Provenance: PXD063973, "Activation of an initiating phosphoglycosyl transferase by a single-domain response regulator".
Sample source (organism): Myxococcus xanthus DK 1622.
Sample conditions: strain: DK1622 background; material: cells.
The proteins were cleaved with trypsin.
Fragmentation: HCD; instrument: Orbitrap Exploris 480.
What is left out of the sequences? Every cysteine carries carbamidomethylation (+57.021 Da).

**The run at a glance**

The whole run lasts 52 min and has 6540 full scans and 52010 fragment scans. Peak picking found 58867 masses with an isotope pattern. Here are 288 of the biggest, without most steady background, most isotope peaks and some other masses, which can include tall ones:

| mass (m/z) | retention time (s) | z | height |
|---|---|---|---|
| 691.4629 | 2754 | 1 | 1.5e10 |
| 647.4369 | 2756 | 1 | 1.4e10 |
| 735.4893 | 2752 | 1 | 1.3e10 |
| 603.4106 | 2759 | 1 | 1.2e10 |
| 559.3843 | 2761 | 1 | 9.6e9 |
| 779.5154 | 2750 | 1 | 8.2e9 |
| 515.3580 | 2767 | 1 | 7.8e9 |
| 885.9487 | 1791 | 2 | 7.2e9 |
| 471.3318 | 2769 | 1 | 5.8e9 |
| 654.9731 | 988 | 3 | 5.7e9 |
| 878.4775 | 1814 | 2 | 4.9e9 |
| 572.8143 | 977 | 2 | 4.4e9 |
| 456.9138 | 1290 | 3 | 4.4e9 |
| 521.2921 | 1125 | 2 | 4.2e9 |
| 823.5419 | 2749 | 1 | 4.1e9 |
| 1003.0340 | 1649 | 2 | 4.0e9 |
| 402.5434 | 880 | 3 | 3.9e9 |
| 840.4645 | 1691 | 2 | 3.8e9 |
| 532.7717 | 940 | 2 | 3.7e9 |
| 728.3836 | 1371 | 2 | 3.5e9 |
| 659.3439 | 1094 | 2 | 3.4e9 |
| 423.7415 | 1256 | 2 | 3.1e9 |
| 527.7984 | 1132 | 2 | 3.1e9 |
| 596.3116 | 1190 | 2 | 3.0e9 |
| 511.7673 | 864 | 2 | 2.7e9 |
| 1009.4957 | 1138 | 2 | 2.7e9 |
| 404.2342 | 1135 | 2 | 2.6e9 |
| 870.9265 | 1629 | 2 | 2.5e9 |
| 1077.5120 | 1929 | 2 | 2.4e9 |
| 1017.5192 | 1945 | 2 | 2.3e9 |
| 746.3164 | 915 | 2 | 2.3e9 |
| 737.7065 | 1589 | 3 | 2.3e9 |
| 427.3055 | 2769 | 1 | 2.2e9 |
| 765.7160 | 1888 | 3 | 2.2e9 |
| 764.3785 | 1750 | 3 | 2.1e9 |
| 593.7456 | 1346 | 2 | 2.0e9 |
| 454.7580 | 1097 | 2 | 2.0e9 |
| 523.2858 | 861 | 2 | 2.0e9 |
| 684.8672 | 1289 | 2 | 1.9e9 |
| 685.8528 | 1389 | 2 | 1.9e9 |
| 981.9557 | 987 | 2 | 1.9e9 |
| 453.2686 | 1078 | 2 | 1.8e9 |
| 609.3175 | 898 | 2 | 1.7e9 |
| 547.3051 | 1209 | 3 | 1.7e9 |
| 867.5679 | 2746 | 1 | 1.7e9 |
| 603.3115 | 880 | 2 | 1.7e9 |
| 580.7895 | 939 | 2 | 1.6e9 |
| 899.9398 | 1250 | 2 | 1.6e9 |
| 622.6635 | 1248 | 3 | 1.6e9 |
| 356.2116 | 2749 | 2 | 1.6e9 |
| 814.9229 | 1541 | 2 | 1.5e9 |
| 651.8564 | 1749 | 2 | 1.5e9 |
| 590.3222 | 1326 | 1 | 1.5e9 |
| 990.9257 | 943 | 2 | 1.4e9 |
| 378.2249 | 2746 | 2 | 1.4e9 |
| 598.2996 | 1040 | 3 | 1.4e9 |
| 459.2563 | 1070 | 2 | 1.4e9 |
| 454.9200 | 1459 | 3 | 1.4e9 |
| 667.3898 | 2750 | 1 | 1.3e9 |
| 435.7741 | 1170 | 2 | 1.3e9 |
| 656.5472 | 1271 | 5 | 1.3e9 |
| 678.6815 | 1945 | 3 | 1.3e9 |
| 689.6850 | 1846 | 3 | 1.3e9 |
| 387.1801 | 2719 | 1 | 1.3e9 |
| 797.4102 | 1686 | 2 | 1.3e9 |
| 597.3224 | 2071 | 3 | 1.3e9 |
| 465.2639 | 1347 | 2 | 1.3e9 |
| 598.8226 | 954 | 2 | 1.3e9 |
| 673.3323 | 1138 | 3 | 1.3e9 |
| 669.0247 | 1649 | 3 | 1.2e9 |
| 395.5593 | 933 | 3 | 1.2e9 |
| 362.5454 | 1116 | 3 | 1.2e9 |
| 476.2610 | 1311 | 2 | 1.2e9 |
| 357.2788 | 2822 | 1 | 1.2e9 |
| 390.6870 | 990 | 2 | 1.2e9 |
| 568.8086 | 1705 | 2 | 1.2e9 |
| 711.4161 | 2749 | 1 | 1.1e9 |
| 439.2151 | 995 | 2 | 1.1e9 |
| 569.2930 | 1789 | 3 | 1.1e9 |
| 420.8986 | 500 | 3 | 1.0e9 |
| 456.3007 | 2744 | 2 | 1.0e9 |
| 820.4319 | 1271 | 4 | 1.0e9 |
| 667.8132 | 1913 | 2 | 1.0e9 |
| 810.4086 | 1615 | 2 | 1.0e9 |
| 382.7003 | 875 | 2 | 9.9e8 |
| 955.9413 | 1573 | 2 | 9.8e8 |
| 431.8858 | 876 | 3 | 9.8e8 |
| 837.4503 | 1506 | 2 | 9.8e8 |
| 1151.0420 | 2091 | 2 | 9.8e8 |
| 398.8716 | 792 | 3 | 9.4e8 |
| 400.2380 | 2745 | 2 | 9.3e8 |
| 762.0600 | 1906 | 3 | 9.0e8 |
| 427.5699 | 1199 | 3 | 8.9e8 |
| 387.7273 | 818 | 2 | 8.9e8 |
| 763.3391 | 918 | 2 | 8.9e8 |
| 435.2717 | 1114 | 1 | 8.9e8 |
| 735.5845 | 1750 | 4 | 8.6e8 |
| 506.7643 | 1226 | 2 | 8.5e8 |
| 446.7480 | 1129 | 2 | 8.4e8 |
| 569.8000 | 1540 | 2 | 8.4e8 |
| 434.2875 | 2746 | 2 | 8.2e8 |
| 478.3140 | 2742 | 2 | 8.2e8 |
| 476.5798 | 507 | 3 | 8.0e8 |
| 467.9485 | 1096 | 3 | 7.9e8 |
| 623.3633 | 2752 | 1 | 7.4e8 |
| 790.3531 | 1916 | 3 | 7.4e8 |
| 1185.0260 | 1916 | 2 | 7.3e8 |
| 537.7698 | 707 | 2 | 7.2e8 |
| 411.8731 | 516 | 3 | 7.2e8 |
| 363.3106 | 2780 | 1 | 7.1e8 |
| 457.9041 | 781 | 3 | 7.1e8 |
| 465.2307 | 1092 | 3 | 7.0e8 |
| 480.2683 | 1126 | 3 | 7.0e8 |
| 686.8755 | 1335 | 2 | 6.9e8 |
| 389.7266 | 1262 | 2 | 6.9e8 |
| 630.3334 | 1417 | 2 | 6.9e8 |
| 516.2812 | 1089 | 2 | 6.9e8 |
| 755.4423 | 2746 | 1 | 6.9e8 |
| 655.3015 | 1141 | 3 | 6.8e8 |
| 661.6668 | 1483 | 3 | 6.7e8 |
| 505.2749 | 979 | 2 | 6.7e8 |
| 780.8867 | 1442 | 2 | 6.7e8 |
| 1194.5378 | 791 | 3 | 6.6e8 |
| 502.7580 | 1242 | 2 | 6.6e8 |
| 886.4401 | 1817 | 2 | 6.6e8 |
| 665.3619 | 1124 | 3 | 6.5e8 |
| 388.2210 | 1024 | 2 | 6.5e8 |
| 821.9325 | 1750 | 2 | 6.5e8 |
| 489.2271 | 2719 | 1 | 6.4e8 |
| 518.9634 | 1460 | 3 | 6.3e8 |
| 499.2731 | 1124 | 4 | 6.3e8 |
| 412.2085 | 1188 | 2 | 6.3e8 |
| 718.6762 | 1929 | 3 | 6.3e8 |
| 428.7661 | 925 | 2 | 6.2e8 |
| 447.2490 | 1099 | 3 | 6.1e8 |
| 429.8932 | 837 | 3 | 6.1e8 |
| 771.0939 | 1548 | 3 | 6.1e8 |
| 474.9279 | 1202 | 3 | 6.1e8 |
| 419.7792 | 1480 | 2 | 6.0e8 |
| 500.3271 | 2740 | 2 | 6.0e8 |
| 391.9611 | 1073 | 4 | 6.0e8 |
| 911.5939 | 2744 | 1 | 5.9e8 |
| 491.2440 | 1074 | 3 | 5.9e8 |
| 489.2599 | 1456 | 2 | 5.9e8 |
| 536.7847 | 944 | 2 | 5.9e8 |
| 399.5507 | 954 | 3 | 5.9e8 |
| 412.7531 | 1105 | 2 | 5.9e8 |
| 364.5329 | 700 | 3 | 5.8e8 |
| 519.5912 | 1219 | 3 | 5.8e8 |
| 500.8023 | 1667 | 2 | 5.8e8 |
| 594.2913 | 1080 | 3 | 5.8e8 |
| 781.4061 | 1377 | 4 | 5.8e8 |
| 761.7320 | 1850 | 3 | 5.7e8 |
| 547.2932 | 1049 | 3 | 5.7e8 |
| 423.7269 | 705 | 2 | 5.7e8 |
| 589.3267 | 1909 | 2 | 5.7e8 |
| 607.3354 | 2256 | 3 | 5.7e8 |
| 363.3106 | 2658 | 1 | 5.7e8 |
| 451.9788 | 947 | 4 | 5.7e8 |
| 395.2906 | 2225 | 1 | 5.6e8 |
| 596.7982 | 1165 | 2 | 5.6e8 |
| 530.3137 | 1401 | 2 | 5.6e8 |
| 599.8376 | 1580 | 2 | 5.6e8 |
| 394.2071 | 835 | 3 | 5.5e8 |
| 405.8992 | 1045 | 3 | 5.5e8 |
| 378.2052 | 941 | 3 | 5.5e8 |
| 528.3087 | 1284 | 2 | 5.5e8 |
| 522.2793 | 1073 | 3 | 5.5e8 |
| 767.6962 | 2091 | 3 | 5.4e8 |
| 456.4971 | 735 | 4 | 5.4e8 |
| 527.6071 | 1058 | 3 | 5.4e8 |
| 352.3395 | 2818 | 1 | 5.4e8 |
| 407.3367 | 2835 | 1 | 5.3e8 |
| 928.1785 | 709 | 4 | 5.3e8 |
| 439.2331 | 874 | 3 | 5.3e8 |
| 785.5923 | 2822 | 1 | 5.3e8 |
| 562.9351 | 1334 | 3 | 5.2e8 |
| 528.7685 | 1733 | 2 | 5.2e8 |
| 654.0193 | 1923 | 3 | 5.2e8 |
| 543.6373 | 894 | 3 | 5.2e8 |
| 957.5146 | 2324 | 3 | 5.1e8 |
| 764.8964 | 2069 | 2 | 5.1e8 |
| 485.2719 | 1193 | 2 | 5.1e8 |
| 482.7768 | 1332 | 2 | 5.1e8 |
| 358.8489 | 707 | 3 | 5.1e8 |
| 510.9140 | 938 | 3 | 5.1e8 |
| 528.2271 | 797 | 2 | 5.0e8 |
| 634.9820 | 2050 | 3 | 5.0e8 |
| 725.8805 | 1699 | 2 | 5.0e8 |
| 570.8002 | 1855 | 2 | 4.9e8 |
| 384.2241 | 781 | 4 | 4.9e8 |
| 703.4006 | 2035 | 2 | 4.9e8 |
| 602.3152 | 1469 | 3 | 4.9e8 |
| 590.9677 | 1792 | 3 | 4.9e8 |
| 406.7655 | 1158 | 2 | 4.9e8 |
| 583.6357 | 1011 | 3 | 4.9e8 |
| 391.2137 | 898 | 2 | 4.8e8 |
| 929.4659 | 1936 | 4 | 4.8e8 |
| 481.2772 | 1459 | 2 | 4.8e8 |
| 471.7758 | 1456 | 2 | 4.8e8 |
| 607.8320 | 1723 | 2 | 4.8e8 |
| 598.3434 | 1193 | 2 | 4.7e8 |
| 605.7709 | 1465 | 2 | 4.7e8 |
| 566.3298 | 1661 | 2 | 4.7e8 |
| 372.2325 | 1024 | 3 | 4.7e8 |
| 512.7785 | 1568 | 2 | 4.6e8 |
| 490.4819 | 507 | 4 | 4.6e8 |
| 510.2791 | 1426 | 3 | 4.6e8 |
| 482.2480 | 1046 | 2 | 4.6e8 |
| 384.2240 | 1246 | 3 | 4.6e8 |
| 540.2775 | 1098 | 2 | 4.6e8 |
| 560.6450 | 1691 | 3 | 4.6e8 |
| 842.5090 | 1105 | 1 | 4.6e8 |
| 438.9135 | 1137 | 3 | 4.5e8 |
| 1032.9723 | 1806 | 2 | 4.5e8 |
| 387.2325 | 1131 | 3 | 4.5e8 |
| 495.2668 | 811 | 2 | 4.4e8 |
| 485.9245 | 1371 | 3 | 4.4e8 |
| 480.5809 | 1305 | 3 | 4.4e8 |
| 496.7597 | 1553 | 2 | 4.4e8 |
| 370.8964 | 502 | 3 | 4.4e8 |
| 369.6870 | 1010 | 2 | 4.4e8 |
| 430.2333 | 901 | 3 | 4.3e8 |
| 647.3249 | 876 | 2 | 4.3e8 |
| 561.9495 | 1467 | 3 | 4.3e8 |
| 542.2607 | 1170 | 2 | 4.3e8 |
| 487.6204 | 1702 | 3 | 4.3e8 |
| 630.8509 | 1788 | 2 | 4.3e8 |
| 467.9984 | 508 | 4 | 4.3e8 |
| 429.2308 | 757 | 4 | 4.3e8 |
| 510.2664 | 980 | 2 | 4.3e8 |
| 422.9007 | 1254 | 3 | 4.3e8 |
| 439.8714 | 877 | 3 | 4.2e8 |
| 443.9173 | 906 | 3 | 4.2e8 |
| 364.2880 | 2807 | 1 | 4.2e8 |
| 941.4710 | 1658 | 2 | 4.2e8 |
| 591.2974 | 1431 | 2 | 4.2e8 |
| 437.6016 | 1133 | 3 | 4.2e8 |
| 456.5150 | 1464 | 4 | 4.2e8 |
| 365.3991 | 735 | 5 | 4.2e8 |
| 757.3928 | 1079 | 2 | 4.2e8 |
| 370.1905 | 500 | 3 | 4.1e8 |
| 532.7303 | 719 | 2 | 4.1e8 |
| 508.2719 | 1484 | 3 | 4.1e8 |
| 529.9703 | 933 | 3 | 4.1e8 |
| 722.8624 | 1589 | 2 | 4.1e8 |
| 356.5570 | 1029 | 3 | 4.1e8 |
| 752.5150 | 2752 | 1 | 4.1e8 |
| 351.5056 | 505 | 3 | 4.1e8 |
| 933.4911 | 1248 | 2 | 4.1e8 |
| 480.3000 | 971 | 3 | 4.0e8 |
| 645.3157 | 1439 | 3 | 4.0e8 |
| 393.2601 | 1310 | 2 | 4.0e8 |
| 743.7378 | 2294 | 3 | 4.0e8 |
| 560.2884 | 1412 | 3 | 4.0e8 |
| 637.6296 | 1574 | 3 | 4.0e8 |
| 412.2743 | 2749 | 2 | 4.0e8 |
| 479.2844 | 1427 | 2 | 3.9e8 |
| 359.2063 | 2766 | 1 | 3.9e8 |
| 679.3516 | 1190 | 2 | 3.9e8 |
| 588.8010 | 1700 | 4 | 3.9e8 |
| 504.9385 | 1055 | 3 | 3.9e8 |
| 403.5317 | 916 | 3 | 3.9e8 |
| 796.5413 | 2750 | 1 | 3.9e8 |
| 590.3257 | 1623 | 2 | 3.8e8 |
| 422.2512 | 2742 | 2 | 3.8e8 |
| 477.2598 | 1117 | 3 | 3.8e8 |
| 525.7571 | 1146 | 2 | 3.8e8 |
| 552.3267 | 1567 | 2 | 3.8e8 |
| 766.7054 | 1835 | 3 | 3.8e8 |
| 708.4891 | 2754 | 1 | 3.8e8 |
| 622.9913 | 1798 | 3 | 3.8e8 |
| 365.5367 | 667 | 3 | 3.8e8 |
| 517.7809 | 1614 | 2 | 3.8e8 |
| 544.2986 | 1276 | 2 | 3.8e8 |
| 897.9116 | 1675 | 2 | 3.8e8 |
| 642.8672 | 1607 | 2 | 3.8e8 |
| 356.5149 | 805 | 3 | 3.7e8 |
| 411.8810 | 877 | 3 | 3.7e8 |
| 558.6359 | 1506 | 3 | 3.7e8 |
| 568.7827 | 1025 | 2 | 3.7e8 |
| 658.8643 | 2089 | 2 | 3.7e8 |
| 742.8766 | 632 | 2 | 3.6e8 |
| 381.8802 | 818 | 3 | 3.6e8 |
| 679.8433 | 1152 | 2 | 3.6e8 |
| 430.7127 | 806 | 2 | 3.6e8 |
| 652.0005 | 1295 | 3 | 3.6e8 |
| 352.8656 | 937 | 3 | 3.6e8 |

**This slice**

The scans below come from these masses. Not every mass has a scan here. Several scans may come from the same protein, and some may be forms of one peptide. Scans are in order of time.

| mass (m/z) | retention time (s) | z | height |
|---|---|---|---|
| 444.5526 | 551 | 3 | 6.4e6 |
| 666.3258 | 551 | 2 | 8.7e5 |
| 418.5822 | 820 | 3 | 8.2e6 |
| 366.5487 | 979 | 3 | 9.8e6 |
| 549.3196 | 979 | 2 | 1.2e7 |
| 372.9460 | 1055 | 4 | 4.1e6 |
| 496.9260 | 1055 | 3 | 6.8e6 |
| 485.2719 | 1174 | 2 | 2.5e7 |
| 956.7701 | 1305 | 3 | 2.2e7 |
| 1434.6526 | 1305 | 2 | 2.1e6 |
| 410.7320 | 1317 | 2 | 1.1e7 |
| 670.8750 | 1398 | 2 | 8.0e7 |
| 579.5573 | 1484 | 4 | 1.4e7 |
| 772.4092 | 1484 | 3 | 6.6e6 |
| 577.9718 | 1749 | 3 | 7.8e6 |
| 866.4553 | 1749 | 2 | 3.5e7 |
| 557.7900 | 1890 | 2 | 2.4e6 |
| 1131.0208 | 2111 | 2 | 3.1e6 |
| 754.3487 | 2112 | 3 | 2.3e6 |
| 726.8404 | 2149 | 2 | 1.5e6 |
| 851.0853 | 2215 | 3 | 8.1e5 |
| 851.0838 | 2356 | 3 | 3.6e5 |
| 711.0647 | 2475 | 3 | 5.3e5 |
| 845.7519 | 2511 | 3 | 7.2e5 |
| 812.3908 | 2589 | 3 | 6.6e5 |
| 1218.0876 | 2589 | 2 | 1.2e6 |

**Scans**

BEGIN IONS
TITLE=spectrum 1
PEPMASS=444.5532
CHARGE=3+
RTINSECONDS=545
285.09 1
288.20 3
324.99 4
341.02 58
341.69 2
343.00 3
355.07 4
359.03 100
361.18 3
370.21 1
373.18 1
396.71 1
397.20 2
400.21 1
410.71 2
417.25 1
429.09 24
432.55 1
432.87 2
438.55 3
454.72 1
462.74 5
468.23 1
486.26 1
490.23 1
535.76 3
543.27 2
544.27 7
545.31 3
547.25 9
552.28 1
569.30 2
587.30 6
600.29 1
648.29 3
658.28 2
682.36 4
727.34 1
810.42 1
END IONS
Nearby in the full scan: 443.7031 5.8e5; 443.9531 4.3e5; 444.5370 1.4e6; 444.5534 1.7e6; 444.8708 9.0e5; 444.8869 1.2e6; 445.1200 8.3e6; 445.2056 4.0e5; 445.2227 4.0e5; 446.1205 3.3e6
Best candidate: DLKETPTGEDAR
Conf.: 0.90
Fragment annotation: {"y3": 361.18, "y7^2": 373.18, "precursor-H2O^3": 438.55, "b4": 486.26, "y4": 490.23, "y10-H2O^2": 543.27, "y5": 547.25, "y10^2": 552.28, "b5-H2O": 569.30, "b5": 587.30, "y11-NH3^2": 600.29, "y6": 648.29, "y7-H2O": 727.34}

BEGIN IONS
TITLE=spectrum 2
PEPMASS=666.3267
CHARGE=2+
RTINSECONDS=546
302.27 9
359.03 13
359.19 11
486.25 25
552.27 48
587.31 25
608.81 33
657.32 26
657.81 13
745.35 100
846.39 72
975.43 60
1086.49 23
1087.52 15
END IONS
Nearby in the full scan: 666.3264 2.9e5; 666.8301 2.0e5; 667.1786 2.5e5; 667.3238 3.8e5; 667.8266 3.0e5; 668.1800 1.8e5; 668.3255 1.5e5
The same neutral mass as scan 1, at another charge and at about the same time. Recurring here: scan 1's b4, b5 and y10^2.
Best candidate: DLKETPTGEDAR
Conf.: 0.99
Fragment annotation: {"internal KET": 359.19, "b4": 486.25, "y10^2": 552.27, "b5": 587.31, "y11^2": 608.81, "precursor-H2O^2": 657.32, "precursor-NH3^2": 657.81, "y7": 745.35, "y8": 846.39, "y9": 975.43, "b10": 1086.49}

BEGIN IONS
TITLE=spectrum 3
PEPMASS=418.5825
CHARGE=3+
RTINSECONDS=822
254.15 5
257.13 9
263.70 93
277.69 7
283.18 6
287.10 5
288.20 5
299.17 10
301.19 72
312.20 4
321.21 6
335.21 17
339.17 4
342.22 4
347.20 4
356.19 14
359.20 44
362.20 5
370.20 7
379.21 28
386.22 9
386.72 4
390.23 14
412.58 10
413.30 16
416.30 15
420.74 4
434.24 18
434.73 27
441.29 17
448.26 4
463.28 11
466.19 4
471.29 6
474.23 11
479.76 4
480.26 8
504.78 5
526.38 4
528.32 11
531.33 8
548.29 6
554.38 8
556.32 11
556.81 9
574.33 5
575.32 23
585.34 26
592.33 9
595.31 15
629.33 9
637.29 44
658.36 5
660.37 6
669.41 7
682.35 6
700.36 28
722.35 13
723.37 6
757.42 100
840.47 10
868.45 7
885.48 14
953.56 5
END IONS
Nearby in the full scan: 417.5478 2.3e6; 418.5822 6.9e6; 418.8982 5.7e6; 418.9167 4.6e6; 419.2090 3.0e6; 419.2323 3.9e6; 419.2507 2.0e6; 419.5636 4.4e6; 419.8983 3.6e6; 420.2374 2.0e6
Best candidate: RKGVLDGGGLPGK
Conf.: 0.99
Fragment annotation: {"b5^2": 277.69, "y3-H2O": 283.18, "internal DGGG": 287.10, "y3": 301.19, "b6^2": 335.21, "precursor-H2O^3": 412.58, "a4": 413.30, "b9^2": 420.74, "b4": 441.29, "y5": 471.29, "a5": 526.38, "y6": 528.32, "b5": 554.38, "y7": 585.34, "b6": 669.41, "y8-H2O": 682.35, "y8": 700.36, "b9": 840.47, "b10": 953.56}
Apparently also in the isolation window: AANLQPEDLRK [z=3] - b3 257.13, y3 416.30, y4 531.33, y5 660.37, y6 757.42, y7 885.48

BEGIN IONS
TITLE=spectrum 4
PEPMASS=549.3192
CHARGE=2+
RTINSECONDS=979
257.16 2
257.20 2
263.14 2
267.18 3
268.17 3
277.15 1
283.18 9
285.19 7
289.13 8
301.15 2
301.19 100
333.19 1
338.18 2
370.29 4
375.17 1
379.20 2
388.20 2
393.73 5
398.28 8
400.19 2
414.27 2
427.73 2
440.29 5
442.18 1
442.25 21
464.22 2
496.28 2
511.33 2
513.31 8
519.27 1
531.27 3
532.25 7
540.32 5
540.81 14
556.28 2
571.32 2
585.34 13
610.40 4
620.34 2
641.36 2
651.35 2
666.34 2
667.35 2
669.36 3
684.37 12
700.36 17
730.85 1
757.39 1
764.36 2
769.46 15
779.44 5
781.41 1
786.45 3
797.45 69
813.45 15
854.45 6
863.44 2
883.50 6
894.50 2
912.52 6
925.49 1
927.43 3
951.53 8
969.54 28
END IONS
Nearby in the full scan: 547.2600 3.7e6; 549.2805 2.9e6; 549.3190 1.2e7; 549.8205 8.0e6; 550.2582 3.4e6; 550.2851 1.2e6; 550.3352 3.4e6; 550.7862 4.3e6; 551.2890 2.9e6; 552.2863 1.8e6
Relative to scan 3, the neutral mass is about 156.10 Da lighter. The peaks in common include scan 3's y3, y7 and y8. Moved by the same mass: scan 3's b4 to 285.19 (b3 here), b5 to 398.28 (b4 here), b6 to 513.31 (b5 here), b9 to 684.37 (b8 here), b10 to 797.45 (b9 here).
Best candidate: KGVLDGGGLPGK
Conf.: 0.99
Fragment annotation: {"a3": 257.20, "b3-H2O": 267.18, "b3-NH3": 268.17, "b6-NH3^2": 277.15, "y3-H2O": 283.18, "b3": 285.19, "y3": 301.19, "b4": 398.28, "y4": 414.27, "b5-NH3": 496.28, "b5": 513.31, "precursor-H2O^2": 540.32, "precursor-NH3^2": 540.81, "y7": 585.34, "b8": 684.37, "y8": 700.36, "a9": 769.46, "b9-H2O": 779.44, "b9": 797.45, "y9": 813.45, "b10": 894.50, "y10": 912.52, "b11": 951.53, "y11": 969.54}

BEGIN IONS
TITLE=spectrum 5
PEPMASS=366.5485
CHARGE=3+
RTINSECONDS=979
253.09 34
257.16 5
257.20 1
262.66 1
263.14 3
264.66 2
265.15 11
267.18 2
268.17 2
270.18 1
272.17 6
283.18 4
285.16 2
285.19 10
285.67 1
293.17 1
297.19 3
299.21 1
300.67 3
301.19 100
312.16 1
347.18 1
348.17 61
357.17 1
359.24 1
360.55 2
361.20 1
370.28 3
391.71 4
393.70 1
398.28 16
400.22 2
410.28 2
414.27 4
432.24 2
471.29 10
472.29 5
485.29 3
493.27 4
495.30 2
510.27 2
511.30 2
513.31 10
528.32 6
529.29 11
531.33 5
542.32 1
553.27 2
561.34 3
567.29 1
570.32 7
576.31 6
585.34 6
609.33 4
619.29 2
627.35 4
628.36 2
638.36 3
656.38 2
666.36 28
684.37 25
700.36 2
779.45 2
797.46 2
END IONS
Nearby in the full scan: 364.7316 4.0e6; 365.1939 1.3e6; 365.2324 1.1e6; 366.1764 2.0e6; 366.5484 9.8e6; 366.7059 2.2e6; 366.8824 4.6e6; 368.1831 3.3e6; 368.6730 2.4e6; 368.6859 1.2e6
Same neutral mass as scan 4, at another charge and at about the same time. Recurring here: that scan's b4, b5, b8, b9, y3, y4, y7 and y8.
Best candidate: KGVLDGGGLPGK
Conf.: 0.99
Fragment annotation: {"b5^2": 257.16, "a3": 257.20, "y6^2": 264.66, "b3-H2O": 267.18, "b3-NH3": 268.17, "internal GVL": 270.18, "y3-H2O": 283.18, "internal GGGL": 285.16, "b3": 285.19, "b6^2": 285.67, "y7^2": 293.17, "y3": 301.19, "a4": 370.28, "b4": 398.28, "y4": 414.27, "y5": 471.29, "b5-H2O": 495.30, "b5": 513.31, "y6": 528.32, "b6": 570.32, "y7": 585.34, "b7-H2O": 609.33, "b7": 627.35, "a8": 656.38, "b8-H2O": 666.36, "b8": 684.37, "y8": 700.36, "b9-H2O": 779.45, "b9": 797.46}

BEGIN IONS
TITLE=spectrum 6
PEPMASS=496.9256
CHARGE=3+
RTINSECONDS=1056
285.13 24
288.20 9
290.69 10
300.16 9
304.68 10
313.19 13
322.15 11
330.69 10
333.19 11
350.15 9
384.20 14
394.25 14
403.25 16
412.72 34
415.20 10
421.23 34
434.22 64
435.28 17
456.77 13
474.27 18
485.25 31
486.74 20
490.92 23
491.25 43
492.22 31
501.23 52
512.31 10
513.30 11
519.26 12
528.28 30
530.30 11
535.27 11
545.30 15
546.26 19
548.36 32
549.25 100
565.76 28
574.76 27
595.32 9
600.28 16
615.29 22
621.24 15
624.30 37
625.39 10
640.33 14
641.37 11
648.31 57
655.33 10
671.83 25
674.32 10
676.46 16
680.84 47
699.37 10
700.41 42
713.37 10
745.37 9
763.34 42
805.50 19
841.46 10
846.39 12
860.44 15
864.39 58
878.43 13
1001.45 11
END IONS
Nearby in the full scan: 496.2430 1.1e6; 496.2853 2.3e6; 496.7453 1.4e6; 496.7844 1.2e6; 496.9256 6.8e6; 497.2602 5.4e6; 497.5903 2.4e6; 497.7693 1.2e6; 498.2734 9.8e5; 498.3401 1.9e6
Best candidate: KLVFHTDVN[+0.9840]GAMR
Conf.: 0.99
Fragment annotation: {"internal FH": 285.13, "b5-NH3^2": 304.68, "b5^2": 313.19, "internal VFH": 384.20, "b7-NH3^2": 412.72, "b7^2": 421.23, "y4": 434.22, "precursor-H2O^3": 490.92, "precursor-NH3^3": 491.25, "y9-H2O^2": 492.22, "y9^2": 501.23, "b9^2": 528.28, "y5": 549.25, "y10-H2O^2": 565.76, "y10^2": 574.76, "y11-H2O^2": 615.29, "y11^2": 624.30, "b5": 625.39, "y6": 648.31, "y12-H2O^2": 671.83, "y12^2": 680.84, "y7": 763.34, "b7": 841.46, "y8-H2O": 846.39, "y8": 864.39, "y9": 1001.45}

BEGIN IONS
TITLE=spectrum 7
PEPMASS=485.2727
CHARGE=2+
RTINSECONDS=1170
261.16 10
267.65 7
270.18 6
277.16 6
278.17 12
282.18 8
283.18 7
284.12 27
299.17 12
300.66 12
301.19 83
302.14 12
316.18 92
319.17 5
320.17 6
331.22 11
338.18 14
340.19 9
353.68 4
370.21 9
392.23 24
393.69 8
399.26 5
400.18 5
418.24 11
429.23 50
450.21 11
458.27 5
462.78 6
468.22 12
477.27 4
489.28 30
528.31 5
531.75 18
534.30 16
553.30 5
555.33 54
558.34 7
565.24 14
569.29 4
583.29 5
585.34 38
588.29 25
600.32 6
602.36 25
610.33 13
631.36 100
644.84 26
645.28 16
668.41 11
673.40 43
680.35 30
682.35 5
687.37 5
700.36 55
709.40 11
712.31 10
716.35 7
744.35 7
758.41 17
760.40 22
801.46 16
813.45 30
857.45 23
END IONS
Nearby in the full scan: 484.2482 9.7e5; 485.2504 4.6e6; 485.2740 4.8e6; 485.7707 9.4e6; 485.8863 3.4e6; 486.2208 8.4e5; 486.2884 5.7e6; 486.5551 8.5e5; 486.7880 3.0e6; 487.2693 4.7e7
Compared with scan 5, the neutral mass is about 128.09 Da lighter. Recurring here: scan 5's y3, y7 and y8. Shifted by that mass: scan 5's b4 to 270.18 (b3 here).
Best candidate: GVLDGGGLPGK
Conf.: 0.99
Fragment annotation: {"b3": 270.18, "y3-H2O": 283.18, "y3": 301.19, "y7": 585.34, "y8-H2O": 682.35, "y8": 700.36, "y9": 813.45}
Apparently also in the isolation window: RMEGGNVFDMGSR [z=3] - y3 319.17, y4 450.21, y5 565.24, b6 645.28, y6 712.31, b7 744.35

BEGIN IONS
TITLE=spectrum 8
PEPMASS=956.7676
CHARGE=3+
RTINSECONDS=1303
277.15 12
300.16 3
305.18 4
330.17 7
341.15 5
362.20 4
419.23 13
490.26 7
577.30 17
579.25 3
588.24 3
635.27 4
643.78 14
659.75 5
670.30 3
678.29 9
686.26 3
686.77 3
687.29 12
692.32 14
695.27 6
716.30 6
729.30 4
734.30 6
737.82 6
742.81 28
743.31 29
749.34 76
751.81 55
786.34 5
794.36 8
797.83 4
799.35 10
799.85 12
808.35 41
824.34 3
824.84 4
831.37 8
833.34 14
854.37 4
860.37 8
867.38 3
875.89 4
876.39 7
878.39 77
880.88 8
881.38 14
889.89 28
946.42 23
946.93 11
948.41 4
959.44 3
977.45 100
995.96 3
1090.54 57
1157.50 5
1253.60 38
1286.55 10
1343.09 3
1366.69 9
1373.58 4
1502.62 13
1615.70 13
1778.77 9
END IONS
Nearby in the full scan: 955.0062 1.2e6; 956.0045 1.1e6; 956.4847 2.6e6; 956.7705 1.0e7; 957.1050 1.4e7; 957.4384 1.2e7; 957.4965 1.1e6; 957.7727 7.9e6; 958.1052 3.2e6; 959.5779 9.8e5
Best candidate: LADCQSRDPNESELYIVEGDSAGGSAK
Conf.: 0.99
Fragment annotation: {"internal LY": 277.15, "b3": 300.16, "y3": 305.18, "internal SEL": 330.17, "internal PNE": 341.15, "y4": 362.20, "y5": 419.23, "y6": 490.26, "y7": 577.30, "b10^2": 579.25, "b5": 588.24, "b11-NH3^2": 635.27, "b11^2": 643.78, "b12-H2O^2": 678.29, "b12^2": 687.29, "y8": 692.32, "b13-H2O^2": 742.81, "b13-NH3^2": 743.31, "y9": 749.34, "b13^2": 751.81, "b14-H2O^2": 799.35, "b14-NH3^2": 799.85, "b14^2": 808.35, "b7": 831.37, "y10-H2O": 860.37, "y10": 878.39, "b15-H2O^2": 880.88, "b15-NH3^2": 881.38, "b15^2": 889.89, "b8": 946.42, "y11-H2O": 959.44, "y11": 977.45, "b17^2": 995.96, "y12": 1090.54, "b10": 1157.50, "y13": 1253.60, "b11": 1286.55, "y14": 1366.69, "b12": 1373.58, "b13": 1502.62, "b14": 1615.70, "b15": 1778.77}

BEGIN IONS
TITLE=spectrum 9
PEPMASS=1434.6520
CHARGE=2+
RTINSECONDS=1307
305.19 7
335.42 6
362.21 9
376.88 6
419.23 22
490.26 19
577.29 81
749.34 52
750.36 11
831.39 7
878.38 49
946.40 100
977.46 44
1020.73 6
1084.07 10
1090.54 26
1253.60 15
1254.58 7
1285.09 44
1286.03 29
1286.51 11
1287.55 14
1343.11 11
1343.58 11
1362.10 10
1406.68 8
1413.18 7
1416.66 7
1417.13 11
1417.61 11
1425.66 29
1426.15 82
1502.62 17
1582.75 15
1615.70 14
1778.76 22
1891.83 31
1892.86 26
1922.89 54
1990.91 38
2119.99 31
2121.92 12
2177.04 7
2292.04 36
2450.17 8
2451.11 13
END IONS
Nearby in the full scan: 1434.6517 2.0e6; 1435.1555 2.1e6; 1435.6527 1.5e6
Same neutral mass as scan 8, at another charge and at about the same time. Shared peaks include that scan's y5, y6, y7, y9, y10, y11, y12 and y13.
Best candidate: LADCQSRDPNESELYIVEGDSAGGSAK
Conf.: 0.99
Fragment annotation: {"y3": 305.19, "y4": 362.21, "y5": 419.23, "y6": 490.26, "y7": 577.29, "y9": 749.34, "b7": 831.39, "y10": 878.38, "b8": 946.40, "y11": 977.46, "y12": 1090.54, "y13": 1253.60, "y24^2": 1285.09, "precursor-H2O^2": 1425.66, "precursor-NH3^2": 1426.15, "b13": 1502.62, "y16": 1582.75, "b14": 1615.70, "b15": 1778.76, "b16": 1891.83, "y19": 1922.89, "b17": 1990.91, "b18": 2119.99, "y21-NH3": 2177.04, "b20": 2292.04}

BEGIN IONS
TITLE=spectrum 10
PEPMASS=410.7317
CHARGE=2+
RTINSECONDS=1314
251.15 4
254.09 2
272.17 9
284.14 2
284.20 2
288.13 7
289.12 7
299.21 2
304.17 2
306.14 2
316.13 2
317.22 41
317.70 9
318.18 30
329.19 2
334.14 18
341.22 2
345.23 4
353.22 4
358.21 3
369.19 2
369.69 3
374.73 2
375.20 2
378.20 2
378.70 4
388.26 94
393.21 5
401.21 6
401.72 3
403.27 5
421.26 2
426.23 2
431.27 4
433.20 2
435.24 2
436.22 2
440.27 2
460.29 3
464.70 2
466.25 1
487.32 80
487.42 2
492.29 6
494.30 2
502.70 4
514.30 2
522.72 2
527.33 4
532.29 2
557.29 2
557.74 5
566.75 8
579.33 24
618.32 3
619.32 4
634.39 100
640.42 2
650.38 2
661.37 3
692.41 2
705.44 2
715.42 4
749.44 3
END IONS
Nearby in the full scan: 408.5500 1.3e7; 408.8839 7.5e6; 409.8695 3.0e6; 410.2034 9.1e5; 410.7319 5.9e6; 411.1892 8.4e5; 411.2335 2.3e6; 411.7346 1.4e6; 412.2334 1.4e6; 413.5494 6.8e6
Best candidate: DAFVALGK
Conf.: 0.99
Fragment annotation: {"internal VAL": 284.20, "a3": 306.14, "b3-H2O": 316.13, "y3": 317.22, "y6^2": 317.70, "internal AFV": 318.18, "b3": 334.14, "internal VALG": 341.22, "y7^2": 353.22, "y4": 388.26, "precursor-H2O^2": 401.72, "internal FVAL": 431.27, "b4": 433.20, "y5": 487.32, "y6": 634.39, "y7": 705.44}

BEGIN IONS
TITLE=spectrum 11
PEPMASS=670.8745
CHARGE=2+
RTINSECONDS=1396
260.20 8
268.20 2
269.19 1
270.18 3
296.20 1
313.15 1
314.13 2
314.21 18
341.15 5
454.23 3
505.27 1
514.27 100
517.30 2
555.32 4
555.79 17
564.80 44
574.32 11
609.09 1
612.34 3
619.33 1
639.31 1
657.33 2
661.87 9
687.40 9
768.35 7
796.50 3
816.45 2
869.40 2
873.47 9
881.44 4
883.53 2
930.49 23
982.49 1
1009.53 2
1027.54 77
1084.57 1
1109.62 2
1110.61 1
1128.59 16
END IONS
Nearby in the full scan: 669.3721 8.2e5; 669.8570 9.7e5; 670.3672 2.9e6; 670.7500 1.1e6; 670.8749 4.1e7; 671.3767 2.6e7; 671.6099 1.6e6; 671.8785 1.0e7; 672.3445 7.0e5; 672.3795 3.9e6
Best candidate: VLTPGGELGGAELK
Conf.: 0.99
Fragment annotation: {"y2": 260.20, "b3-H2O": 296.20, "internal TPGG": 313.15, "b3": 314.21, "internal PGGE": 341.15, "internal PGGEL": 454.23, "y11-H2O^2": 505.27, "y11^2": 514.27, "y5": 517.30, "y12-H2O^2": 555.79, "y12^2": 564.80, "y6": 574.32, "y13-H2O^2": 612.34, "precursor-H2O^2": 661.87, "y7": 687.40, "y8": 816.45, "y9": 873.47, "y10": 930.49, "y11-H2O": 1009.53, "y11": 1027.54, "y12": 1128.59}

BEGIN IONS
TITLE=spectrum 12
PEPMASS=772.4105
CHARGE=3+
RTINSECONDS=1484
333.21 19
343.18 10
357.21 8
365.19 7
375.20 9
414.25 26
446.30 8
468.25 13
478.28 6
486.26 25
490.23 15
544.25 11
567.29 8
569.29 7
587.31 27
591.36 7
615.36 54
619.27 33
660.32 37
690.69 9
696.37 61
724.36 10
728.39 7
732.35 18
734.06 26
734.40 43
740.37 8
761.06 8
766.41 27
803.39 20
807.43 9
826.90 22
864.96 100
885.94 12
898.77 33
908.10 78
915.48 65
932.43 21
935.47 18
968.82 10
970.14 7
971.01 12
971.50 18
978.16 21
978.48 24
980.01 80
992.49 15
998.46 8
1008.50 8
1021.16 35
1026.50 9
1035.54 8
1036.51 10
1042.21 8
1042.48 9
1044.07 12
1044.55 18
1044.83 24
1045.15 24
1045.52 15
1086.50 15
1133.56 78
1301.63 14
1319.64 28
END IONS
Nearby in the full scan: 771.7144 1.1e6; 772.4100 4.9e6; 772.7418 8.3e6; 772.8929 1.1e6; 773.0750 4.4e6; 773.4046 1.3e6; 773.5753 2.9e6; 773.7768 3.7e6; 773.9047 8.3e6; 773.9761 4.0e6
Relative to scan 2, the neutral mass is about 983.57 Da heavier. Shared peaks include scan 2's b4, b5 and b10. Moved by the same mass, divided by the ion's charge: scan 2's y10^2 to 1044.07 (y20^2 here).
Best candidate: DLKETPTGEDAREGLSAVISVK
Conf.: 0.90
Fragment annotation: {"y3": 333.21, "internal DAR": 343.18, "b3": 357.21, "y4": 446.30, "b4-H2O": 468.25, "b4": 486.26, "b5-H2O": 569.29, "b5": 587.31, "y12^2": 615.36, "y20^3": 696.37, "y14-H2O^2": 728.39, "y21^3": 734.06, "y21^3 iso1": 734.40, "precursor-H2O^3": 766.41, "y16-H2O^2": 807.43, "y17^2": 864.96, "b17^2": 885.94, "y18^2": 915.48, "b18^2": 935.47, "y19-H2O^2": 971.01, "y19-NH3^2": 971.50, "y19^2": 980.01, "y20-NH3^2": 1035.54, "y20^2": 1044.07, "b10": 1086.50}

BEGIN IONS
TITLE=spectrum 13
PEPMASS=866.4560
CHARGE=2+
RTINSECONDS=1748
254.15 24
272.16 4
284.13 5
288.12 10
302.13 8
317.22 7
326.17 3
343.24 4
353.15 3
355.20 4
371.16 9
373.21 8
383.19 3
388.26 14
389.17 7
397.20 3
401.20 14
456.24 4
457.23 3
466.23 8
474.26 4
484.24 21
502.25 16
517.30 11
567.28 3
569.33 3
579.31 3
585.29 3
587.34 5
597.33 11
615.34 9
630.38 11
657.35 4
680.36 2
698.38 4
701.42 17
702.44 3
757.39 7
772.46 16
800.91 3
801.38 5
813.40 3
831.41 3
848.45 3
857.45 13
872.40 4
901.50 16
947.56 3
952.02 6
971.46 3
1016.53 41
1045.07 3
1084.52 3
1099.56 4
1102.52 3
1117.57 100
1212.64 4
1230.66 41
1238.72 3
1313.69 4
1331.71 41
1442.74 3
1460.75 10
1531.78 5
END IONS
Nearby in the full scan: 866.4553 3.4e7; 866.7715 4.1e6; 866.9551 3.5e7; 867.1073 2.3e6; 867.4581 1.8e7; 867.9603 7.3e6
Best candidate: LSAETLTDEAALEAAVK
Conf.: 0.99
Fragment annotation: {"b3-H2O": 254.15, "b3": 272.16, "internal AET-H2O": 284.13, "internal SAE": 288.12, "internal AET": 302.13, "y3": 317.22, "a4": 373.21, "b4-H2O": 383.19, "y4": 388.26, "internal SAET": 389.17, "b4": 401.20, "a5": 474.26, "b5-H2O": 484.24, "b5": 502.25, "y5": 517.30, "a6": 587.34, "b6-H2O": 597.33, "b6": 615.34, "y6": 630.38, "y13-H2O^2": 657.35, "b7-H2O": 698.38, "y7": 701.42, "y15-H2O^2": 757.39, "y8": 772.46, "y16-H2O^2": 800.91, "b8-H2O": 813.40, "b8": 831.41, "precursor-H2O^2": 857.45, "y9": 901.50, "y10": 1016.53, "b11-H2O": 1084.52, "y11-H2O": 1099.56, "y11": 1117.57, "y12-H2O": 1212.64, "y12": 1230.66, "y13-H2O": 1313.69, "y13": 1331.71, "y14-H2O": 1442.74, "y14": 1460.75, "y15": 1531.78}

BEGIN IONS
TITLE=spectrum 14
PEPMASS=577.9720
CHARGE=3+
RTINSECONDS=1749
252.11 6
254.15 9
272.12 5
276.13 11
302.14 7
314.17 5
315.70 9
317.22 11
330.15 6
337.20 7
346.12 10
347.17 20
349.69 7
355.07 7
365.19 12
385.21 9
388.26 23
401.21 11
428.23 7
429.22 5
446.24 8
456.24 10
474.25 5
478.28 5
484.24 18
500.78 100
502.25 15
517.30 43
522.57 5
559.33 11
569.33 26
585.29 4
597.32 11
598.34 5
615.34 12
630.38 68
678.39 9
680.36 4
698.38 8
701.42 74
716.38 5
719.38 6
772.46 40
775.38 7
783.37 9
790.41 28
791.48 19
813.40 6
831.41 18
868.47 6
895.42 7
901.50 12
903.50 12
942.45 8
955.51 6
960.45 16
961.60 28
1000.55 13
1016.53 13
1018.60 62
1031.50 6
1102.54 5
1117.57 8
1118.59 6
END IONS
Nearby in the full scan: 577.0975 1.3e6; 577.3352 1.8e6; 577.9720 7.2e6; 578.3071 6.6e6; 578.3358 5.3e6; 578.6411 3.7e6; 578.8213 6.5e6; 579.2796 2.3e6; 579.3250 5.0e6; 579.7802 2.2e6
The same neutral mass as scan 13, at another charge and at about the same time. Recurring here: that scan's y4, y5, y6, y7, y8, y9, y10 and y11.
Best candidate: LSAETLTDEAALEAAVK
Conf.: 0.99
Fragment annotation: {"b3-H2O": 254.15, "internal EAA": 272.12, "internal AET": 302.14, "internal ALE": 314.17, "y6^2": 315.70, "y3": 317.22, "internal TDE": 346.12, "internal EAAL": 385.21, "y4": 388.26, "a5": 474.25, "b5-H2O": 484.24, "b5": 502.25, "y5": 517.30, "b6-H2O": 597.32, "b6": 615.34, "y6": 630.38, "b7-H2O": 698.38, "y7": 701.42, "b7": 716.38, "y8": 772.46, "b8-H2O": 813.40, "b8": 831.41, "y9": 901.50, "b9-H2O": 942.45, "b9": 960.45, "y10": 1016.53, "b10": 1031.50, "b11": 1102.54, "y11": 1117.57}
Apparently also in the isolation window: HGGILQYVLR [z=2] - b3 252.11, b4 365.19, b5 478.28, y5 678.39, y6 791.48, b8 868.47, y9 1018.60

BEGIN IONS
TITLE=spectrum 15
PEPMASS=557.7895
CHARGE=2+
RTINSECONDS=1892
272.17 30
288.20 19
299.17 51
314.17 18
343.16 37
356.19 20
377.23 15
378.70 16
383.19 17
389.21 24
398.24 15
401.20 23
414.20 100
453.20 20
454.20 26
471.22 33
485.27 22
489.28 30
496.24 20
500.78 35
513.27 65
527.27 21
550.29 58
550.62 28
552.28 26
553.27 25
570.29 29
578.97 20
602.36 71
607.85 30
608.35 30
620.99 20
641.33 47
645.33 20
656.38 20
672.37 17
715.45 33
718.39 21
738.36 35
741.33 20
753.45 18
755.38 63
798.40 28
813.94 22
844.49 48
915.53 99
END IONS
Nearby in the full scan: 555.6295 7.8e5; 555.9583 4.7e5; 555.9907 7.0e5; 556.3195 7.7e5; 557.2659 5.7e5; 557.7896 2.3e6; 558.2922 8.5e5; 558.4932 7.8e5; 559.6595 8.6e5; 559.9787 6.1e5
Best candidate: NALDVQNLDI
Conf.: 0.85
Fragment annotation: {"b3": 299.17, "internal DVQ": 343.16, "internal QNL": 356.19, "b4": 414.20, "a5": 485.27, "b5-NH3": 496.24, "b5": 513.27, "b6": 641.33, "y7-H2O": 798.40}

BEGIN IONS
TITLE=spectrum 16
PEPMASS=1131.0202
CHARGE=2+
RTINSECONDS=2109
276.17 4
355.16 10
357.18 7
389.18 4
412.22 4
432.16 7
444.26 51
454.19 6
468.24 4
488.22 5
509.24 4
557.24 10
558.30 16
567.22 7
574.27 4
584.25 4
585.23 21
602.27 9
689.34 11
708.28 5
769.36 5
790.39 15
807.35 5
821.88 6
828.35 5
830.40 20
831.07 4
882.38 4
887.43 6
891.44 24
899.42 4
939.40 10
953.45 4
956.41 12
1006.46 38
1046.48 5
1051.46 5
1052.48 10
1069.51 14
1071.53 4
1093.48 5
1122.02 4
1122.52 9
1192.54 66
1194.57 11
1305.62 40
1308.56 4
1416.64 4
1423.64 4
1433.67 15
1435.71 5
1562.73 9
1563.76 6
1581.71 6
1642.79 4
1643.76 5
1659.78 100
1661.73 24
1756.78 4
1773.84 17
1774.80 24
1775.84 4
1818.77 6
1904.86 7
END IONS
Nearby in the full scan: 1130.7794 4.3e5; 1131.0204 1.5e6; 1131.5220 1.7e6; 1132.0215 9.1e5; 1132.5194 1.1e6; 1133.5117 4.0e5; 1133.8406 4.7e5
Best candidate: GLGEMNPEQLWDTTMNPATR
Conf.: 0.99
Fragment annotation: {"y2": 276.17, "internal PEQ": 355.16, "b4": 357.18, "internal GEMN": 432.16, "y4": 444.26, "b5": 488.22, "y5": 558.30, "a6": 574.27, "b6-H2O": 584.25, "b6-NH3": 585.23, "b6": 602.27, "y6": 689.34, "y7": 790.39, "y14-NH3^2": 821.88, "b8": 828.35, "y14^2": 830.40, "y15^2": 887.43, "y8": 891.44, "b9-NH3": 939.40, "b9": 956.41, "y9": 1006.46, "b10-NH3": 1052.48, "b10": 1069.51, "y19-H2O^2": 1093.48, "precursor-H2O^2": 1122.02, "precursor-NH3^2": 1122.52, "y10": 1192.54, "y11": 1305.62, "y12-NH3": 1416.64, "y12": 1433.67, "y13": 1562.73, "y14": 1659.78, "y15-NH3": 1756.78, "y15": 1773.84, "y16": 1904.86}

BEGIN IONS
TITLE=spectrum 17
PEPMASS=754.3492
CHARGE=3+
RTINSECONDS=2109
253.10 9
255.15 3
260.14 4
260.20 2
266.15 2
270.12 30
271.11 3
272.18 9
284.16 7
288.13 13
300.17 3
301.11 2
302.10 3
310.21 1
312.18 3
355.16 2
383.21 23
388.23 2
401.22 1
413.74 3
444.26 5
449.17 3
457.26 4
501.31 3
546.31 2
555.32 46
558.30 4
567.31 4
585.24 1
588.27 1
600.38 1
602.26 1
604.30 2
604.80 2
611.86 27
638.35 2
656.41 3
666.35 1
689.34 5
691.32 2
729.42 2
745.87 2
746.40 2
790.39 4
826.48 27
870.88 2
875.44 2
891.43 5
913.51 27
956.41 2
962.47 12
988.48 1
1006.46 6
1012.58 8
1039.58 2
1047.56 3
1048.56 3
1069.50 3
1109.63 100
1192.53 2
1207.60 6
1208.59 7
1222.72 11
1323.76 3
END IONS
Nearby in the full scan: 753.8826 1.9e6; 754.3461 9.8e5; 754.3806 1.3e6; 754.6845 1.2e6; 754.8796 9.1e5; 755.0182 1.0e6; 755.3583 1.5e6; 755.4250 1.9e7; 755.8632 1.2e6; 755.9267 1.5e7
Same neutral mass as scan 16, at another charge and at about the same time. The peaks in common include that scan's b10, y4, y5, y6, y7, y8, y9 and y10.
Best candidate: GLGEMNPEQLWDTTMNPATR
Conf.: 0.90
Fragment annotation: {"y4": 444.26, "y5": 558.30, "b6-NH3": 585.24, "y10-NH3^2": 588.27, "b6": 602.26, "y6": 689.34, "y7": 790.39, "y8": 891.43, "b9": 956.41, "y9": 1006.46, "b10": 1069.50, "y10": 1192.53}

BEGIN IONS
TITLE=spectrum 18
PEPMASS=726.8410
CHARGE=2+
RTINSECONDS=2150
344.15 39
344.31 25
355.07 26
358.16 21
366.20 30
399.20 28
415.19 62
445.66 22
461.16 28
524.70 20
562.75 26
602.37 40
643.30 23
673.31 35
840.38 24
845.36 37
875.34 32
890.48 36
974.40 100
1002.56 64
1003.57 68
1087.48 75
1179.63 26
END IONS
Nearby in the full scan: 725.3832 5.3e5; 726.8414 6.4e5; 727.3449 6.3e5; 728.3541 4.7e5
Best candidate: VEDAVESDEIFSL
Conf.: 0.99
Fragment annotation: {"b3": 344.15, "internal DEI": 358.16, "y3": 366.20, "b4": 415.19, "internal ESDE": 461.16, "b6": 643.30, "b8": 845.36, "b9": 974.40, "b10": 1087.48}

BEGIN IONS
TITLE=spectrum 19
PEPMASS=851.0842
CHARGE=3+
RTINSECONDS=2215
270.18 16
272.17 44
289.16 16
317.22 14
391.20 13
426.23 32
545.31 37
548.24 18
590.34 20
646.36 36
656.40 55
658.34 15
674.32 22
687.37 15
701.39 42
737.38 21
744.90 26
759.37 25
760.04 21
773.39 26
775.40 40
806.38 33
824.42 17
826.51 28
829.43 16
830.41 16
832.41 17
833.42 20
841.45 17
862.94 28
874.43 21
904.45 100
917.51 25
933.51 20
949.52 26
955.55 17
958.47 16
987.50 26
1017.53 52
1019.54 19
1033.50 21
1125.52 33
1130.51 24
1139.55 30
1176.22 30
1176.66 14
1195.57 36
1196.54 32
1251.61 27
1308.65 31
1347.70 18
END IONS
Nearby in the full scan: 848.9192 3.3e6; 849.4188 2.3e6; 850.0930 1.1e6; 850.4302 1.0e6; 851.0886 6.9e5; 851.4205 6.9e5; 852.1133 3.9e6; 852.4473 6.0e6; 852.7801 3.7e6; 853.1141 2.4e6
Best candidate: GLVEQM[+15.9949]VNDQLGSFLEETPMVAK
Conf.: 0.99
Fragment annotation: {"b3": 270.18, "y3": 317.22, "y5": 545.31, "y6": 646.36, "b6": 674.32, "b7": 773.39, "y7": 775.40, "y8": 904.45, "y9": 1017.53, "b10": 1130.51, "y11": 1251.61, "y12": 1308.65}

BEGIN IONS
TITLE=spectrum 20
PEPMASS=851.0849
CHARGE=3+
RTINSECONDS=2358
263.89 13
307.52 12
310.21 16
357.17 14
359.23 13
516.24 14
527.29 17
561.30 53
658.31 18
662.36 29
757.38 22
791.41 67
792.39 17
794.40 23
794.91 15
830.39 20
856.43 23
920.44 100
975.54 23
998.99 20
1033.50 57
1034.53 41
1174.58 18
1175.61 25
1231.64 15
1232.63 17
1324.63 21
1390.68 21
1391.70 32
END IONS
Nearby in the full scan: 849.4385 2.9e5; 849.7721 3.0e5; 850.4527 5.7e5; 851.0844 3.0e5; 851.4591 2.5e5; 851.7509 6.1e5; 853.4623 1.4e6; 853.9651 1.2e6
Best candidate: GLVEQMVNDQLGSFLEETPM[+15.9949]VAK
Conf.: 0.90
Fragment annotation: {"internal VEQ": 357.17, "b5": 527.29, "y5": 561.30, "b6": 658.31, "y6": 662.36, "b7": 757.38, "y7": 791.41, "y8": 920.44, "y12": 1324.63}

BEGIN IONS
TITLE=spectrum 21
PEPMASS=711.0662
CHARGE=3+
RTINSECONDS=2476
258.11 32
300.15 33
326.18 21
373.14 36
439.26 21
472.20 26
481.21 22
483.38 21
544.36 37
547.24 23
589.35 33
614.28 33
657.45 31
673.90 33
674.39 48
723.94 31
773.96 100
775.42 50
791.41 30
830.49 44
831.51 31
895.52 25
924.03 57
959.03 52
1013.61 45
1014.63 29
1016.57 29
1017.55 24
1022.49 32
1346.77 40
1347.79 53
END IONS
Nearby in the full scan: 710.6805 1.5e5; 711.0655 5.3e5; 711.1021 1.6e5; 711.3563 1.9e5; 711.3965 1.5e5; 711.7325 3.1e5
Best candidate: VDAGEITVFSVQEVLAAVRK
Conf.: 0.90
Fragment annotation: {"internal AGE": 258.11, "internal GEI": 300.15, "internal DAGE": 373.14, "b5": 472.20, "y5": 544.36, "y6": 657.45, "y12^2": 673.90, "y14^2": 773.96, "y15^2": 830.49, "y18^2": 959.03, "y9": 1013.61, "y19^2": 1016.57, "y12": 1346.77}

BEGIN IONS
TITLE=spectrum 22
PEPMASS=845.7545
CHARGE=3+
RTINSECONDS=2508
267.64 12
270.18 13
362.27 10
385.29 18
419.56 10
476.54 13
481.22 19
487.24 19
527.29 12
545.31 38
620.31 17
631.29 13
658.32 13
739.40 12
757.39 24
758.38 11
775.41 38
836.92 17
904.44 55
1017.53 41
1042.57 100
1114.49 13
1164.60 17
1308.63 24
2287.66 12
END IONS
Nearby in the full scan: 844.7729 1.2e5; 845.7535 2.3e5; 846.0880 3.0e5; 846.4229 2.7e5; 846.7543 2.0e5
Against scan 19, this peptide measures about 15.99 Da lighter. The peaks in common include that scan's b3, y5, y7, y8, y9 and y12. Shifted by that mass: that scan's b6 to 658.32, b7 to 757.39.
Best candidate: GLVEQMVNDQLGSFLEETPMVAK
Conf.: 0.90
Fragment annotation: {"b3": 270.18, "b5": 527.29, "y5": 545.31, "b6": 658.32, "b7": 757.39, "y7-NH3": 758.38, "y7": 775.41, "y8": 904.44, "y9": 1017.53, "y10": 1164.60, "y12": 1308.63}

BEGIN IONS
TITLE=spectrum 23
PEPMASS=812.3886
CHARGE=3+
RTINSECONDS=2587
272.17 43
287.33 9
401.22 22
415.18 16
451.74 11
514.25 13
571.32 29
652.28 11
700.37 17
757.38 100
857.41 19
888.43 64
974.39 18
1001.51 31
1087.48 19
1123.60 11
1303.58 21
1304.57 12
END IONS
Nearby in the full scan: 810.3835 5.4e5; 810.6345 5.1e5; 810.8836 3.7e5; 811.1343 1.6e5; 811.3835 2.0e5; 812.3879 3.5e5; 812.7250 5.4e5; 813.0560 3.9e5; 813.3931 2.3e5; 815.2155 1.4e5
Relative to scan 18, the neutral mass is about 982.48 Da heavier. Recurring here: scan 18's b4, b9 and b10.
Best candidate: VEDAVESDEIFSLLMGEAVEPR
Conf.: 0.90
Fragment annotation: {"y2": 272.17, "y3": 401.22, "b4": 415.18, "b5": 514.25, "y5": 571.32, "y6": 700.37, "y7": 757.38, "y8": 888.43, "b9": 974.39, "y9": 1001.51, "b10": 1087.48, "b12-H2O": 1303.58}

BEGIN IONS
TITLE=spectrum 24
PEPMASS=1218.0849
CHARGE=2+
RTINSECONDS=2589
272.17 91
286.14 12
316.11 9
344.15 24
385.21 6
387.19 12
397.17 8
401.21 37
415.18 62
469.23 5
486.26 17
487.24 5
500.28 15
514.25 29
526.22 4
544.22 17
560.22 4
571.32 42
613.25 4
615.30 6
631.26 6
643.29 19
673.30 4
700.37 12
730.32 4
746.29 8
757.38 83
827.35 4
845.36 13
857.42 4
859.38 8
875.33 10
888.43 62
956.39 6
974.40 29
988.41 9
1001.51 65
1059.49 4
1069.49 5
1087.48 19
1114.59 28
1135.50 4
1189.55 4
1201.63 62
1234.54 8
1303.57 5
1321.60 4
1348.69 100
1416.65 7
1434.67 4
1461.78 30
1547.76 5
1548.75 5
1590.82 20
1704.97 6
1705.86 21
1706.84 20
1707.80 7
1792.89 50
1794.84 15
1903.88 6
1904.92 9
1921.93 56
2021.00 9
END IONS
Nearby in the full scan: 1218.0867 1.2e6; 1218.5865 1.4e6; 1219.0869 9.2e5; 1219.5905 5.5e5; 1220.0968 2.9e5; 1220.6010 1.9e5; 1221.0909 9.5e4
Same neutral mass as scan 23, in a different charge state and at about the same time. Shared peaks include scan 23's b10, y2, y3, y5, y6, y7, y8 and y9.
Best candidate: VEDAVESDEIFSLLMGEAVEPR
Conf.: 0.99
Fragment annotation: {"y2": 272.17, "internal DAV": 286.14, "internal EDA": 316.11, "b3": 344.15, "a4": 387.19, "b4-H2O": 397.17, "y3": 401.21, "b4": 415.18, "a5": 486.26, "y4": 500.28, "b5": 514.25, "y5": 571.32, "a6": 615.30, "b6": 643.29, "y6": 700.37, "b7": 730.32, "y7": 757.38, "b8-H2O": 827.35, "b8": 845.36, "y8": 888.43, "b9-H2O": 956.39, "b9": 974.40, "y9": 1001.51, "a10": 1059.49, "b10": 1087.48, "y10": 1114.59, "y11": 1201.63, "b11": 1234.54, "b12-H2O": 1303.57, "y12": 1348.69, "b13-H2O": 1416.65, "b13": 1434.67, "y13": 1461.78, "b14": 1547.76, "y14": 1590.82, "y15": 1705.86, "y16": 1792.89, "y17": 1921.93, "y18": 2021.00}

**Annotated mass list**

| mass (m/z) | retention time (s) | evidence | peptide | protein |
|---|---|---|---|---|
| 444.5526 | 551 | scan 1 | DLKETPTGEDAR | gyrB |
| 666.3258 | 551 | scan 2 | DLKETPTGEDAR | gyrB |
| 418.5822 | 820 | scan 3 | RKGVLDGGGLPGK | gyrB |
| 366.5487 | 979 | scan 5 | KGVLDGGGLPGK | gyrB |
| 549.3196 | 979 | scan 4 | KGVLDGGGLPGK | gyrB |
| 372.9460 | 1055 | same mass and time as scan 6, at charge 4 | KLVFHTDVN[+0.9840]GAMR | gyrB |
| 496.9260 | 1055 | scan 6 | KLVFHTDVN[+0.9840]GAMR | gyrB |
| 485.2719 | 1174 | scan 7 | GVLDGGGLPGK | gyrB |
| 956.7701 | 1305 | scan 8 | LADCQSRDPNESELYIVEGDSAGGSAK | gyrB |
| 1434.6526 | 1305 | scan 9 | LADCQSRDPNESELYIVEGDSAGGSAK | gyrB |
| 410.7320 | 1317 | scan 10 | DAFVALGK | gyrB |
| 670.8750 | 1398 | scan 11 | VLTPGGELGGAELK | gyrB |
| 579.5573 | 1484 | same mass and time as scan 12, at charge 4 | DLKETPTGEDAREGLSAVISVK | gyrB |
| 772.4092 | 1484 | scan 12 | DLKETPTGEDAREGLSAVISVK | gyrB |
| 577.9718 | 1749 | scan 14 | LSAETLTDEAALEAAVK | gyrB |
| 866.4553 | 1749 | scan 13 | LSAETLTDEAALEAAVK | gyrB |
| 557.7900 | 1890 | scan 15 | NALDVQNLDI | gyrB |
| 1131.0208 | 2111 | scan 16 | GLGEMNPEQLWDTTMNPATR | gyrB |
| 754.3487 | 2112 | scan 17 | GLGEMNPEQLWDTTMNPATR | gyrB |
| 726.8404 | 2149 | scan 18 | VEDAVESDEIFSL | gyrB |
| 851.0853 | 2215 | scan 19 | GLVEQM[+15.9949]VNDQLGSFLEETPMVAK | gyrB |
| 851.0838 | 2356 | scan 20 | GLVEQMVNDQLGSFLEETPM[+15.9949]VAK | gyrB |
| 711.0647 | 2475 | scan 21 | VDAGEITVFSVQEVLAAVRK | gyrB |
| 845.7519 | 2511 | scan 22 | GLVEQMVNDQLGSFLEETPMVAK | gyrB |
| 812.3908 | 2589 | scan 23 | VEDAVESDEIFSLLMGEAVEPR | gyrB |
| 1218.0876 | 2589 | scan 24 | VEDAVESDEIFSLLMGEAVEPR | gyrB |

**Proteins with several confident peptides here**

- Scans 1, 2, 3, 4, 5, 6, 7, 8, 9, 10, 11, 12, 13, 14, 15, 16, 17, 18, 19, 20, 21, 22, 23 and 24: 16 peptides of DNA gyrase subunit B (gyrB, Q1DFM8). These scans cover residues 317-338, 359-381, 406-445, 578-591, 625-641, 672-684, 706-713, 720-739, 752-771, 778-799 and 806-815 of its 815 residues.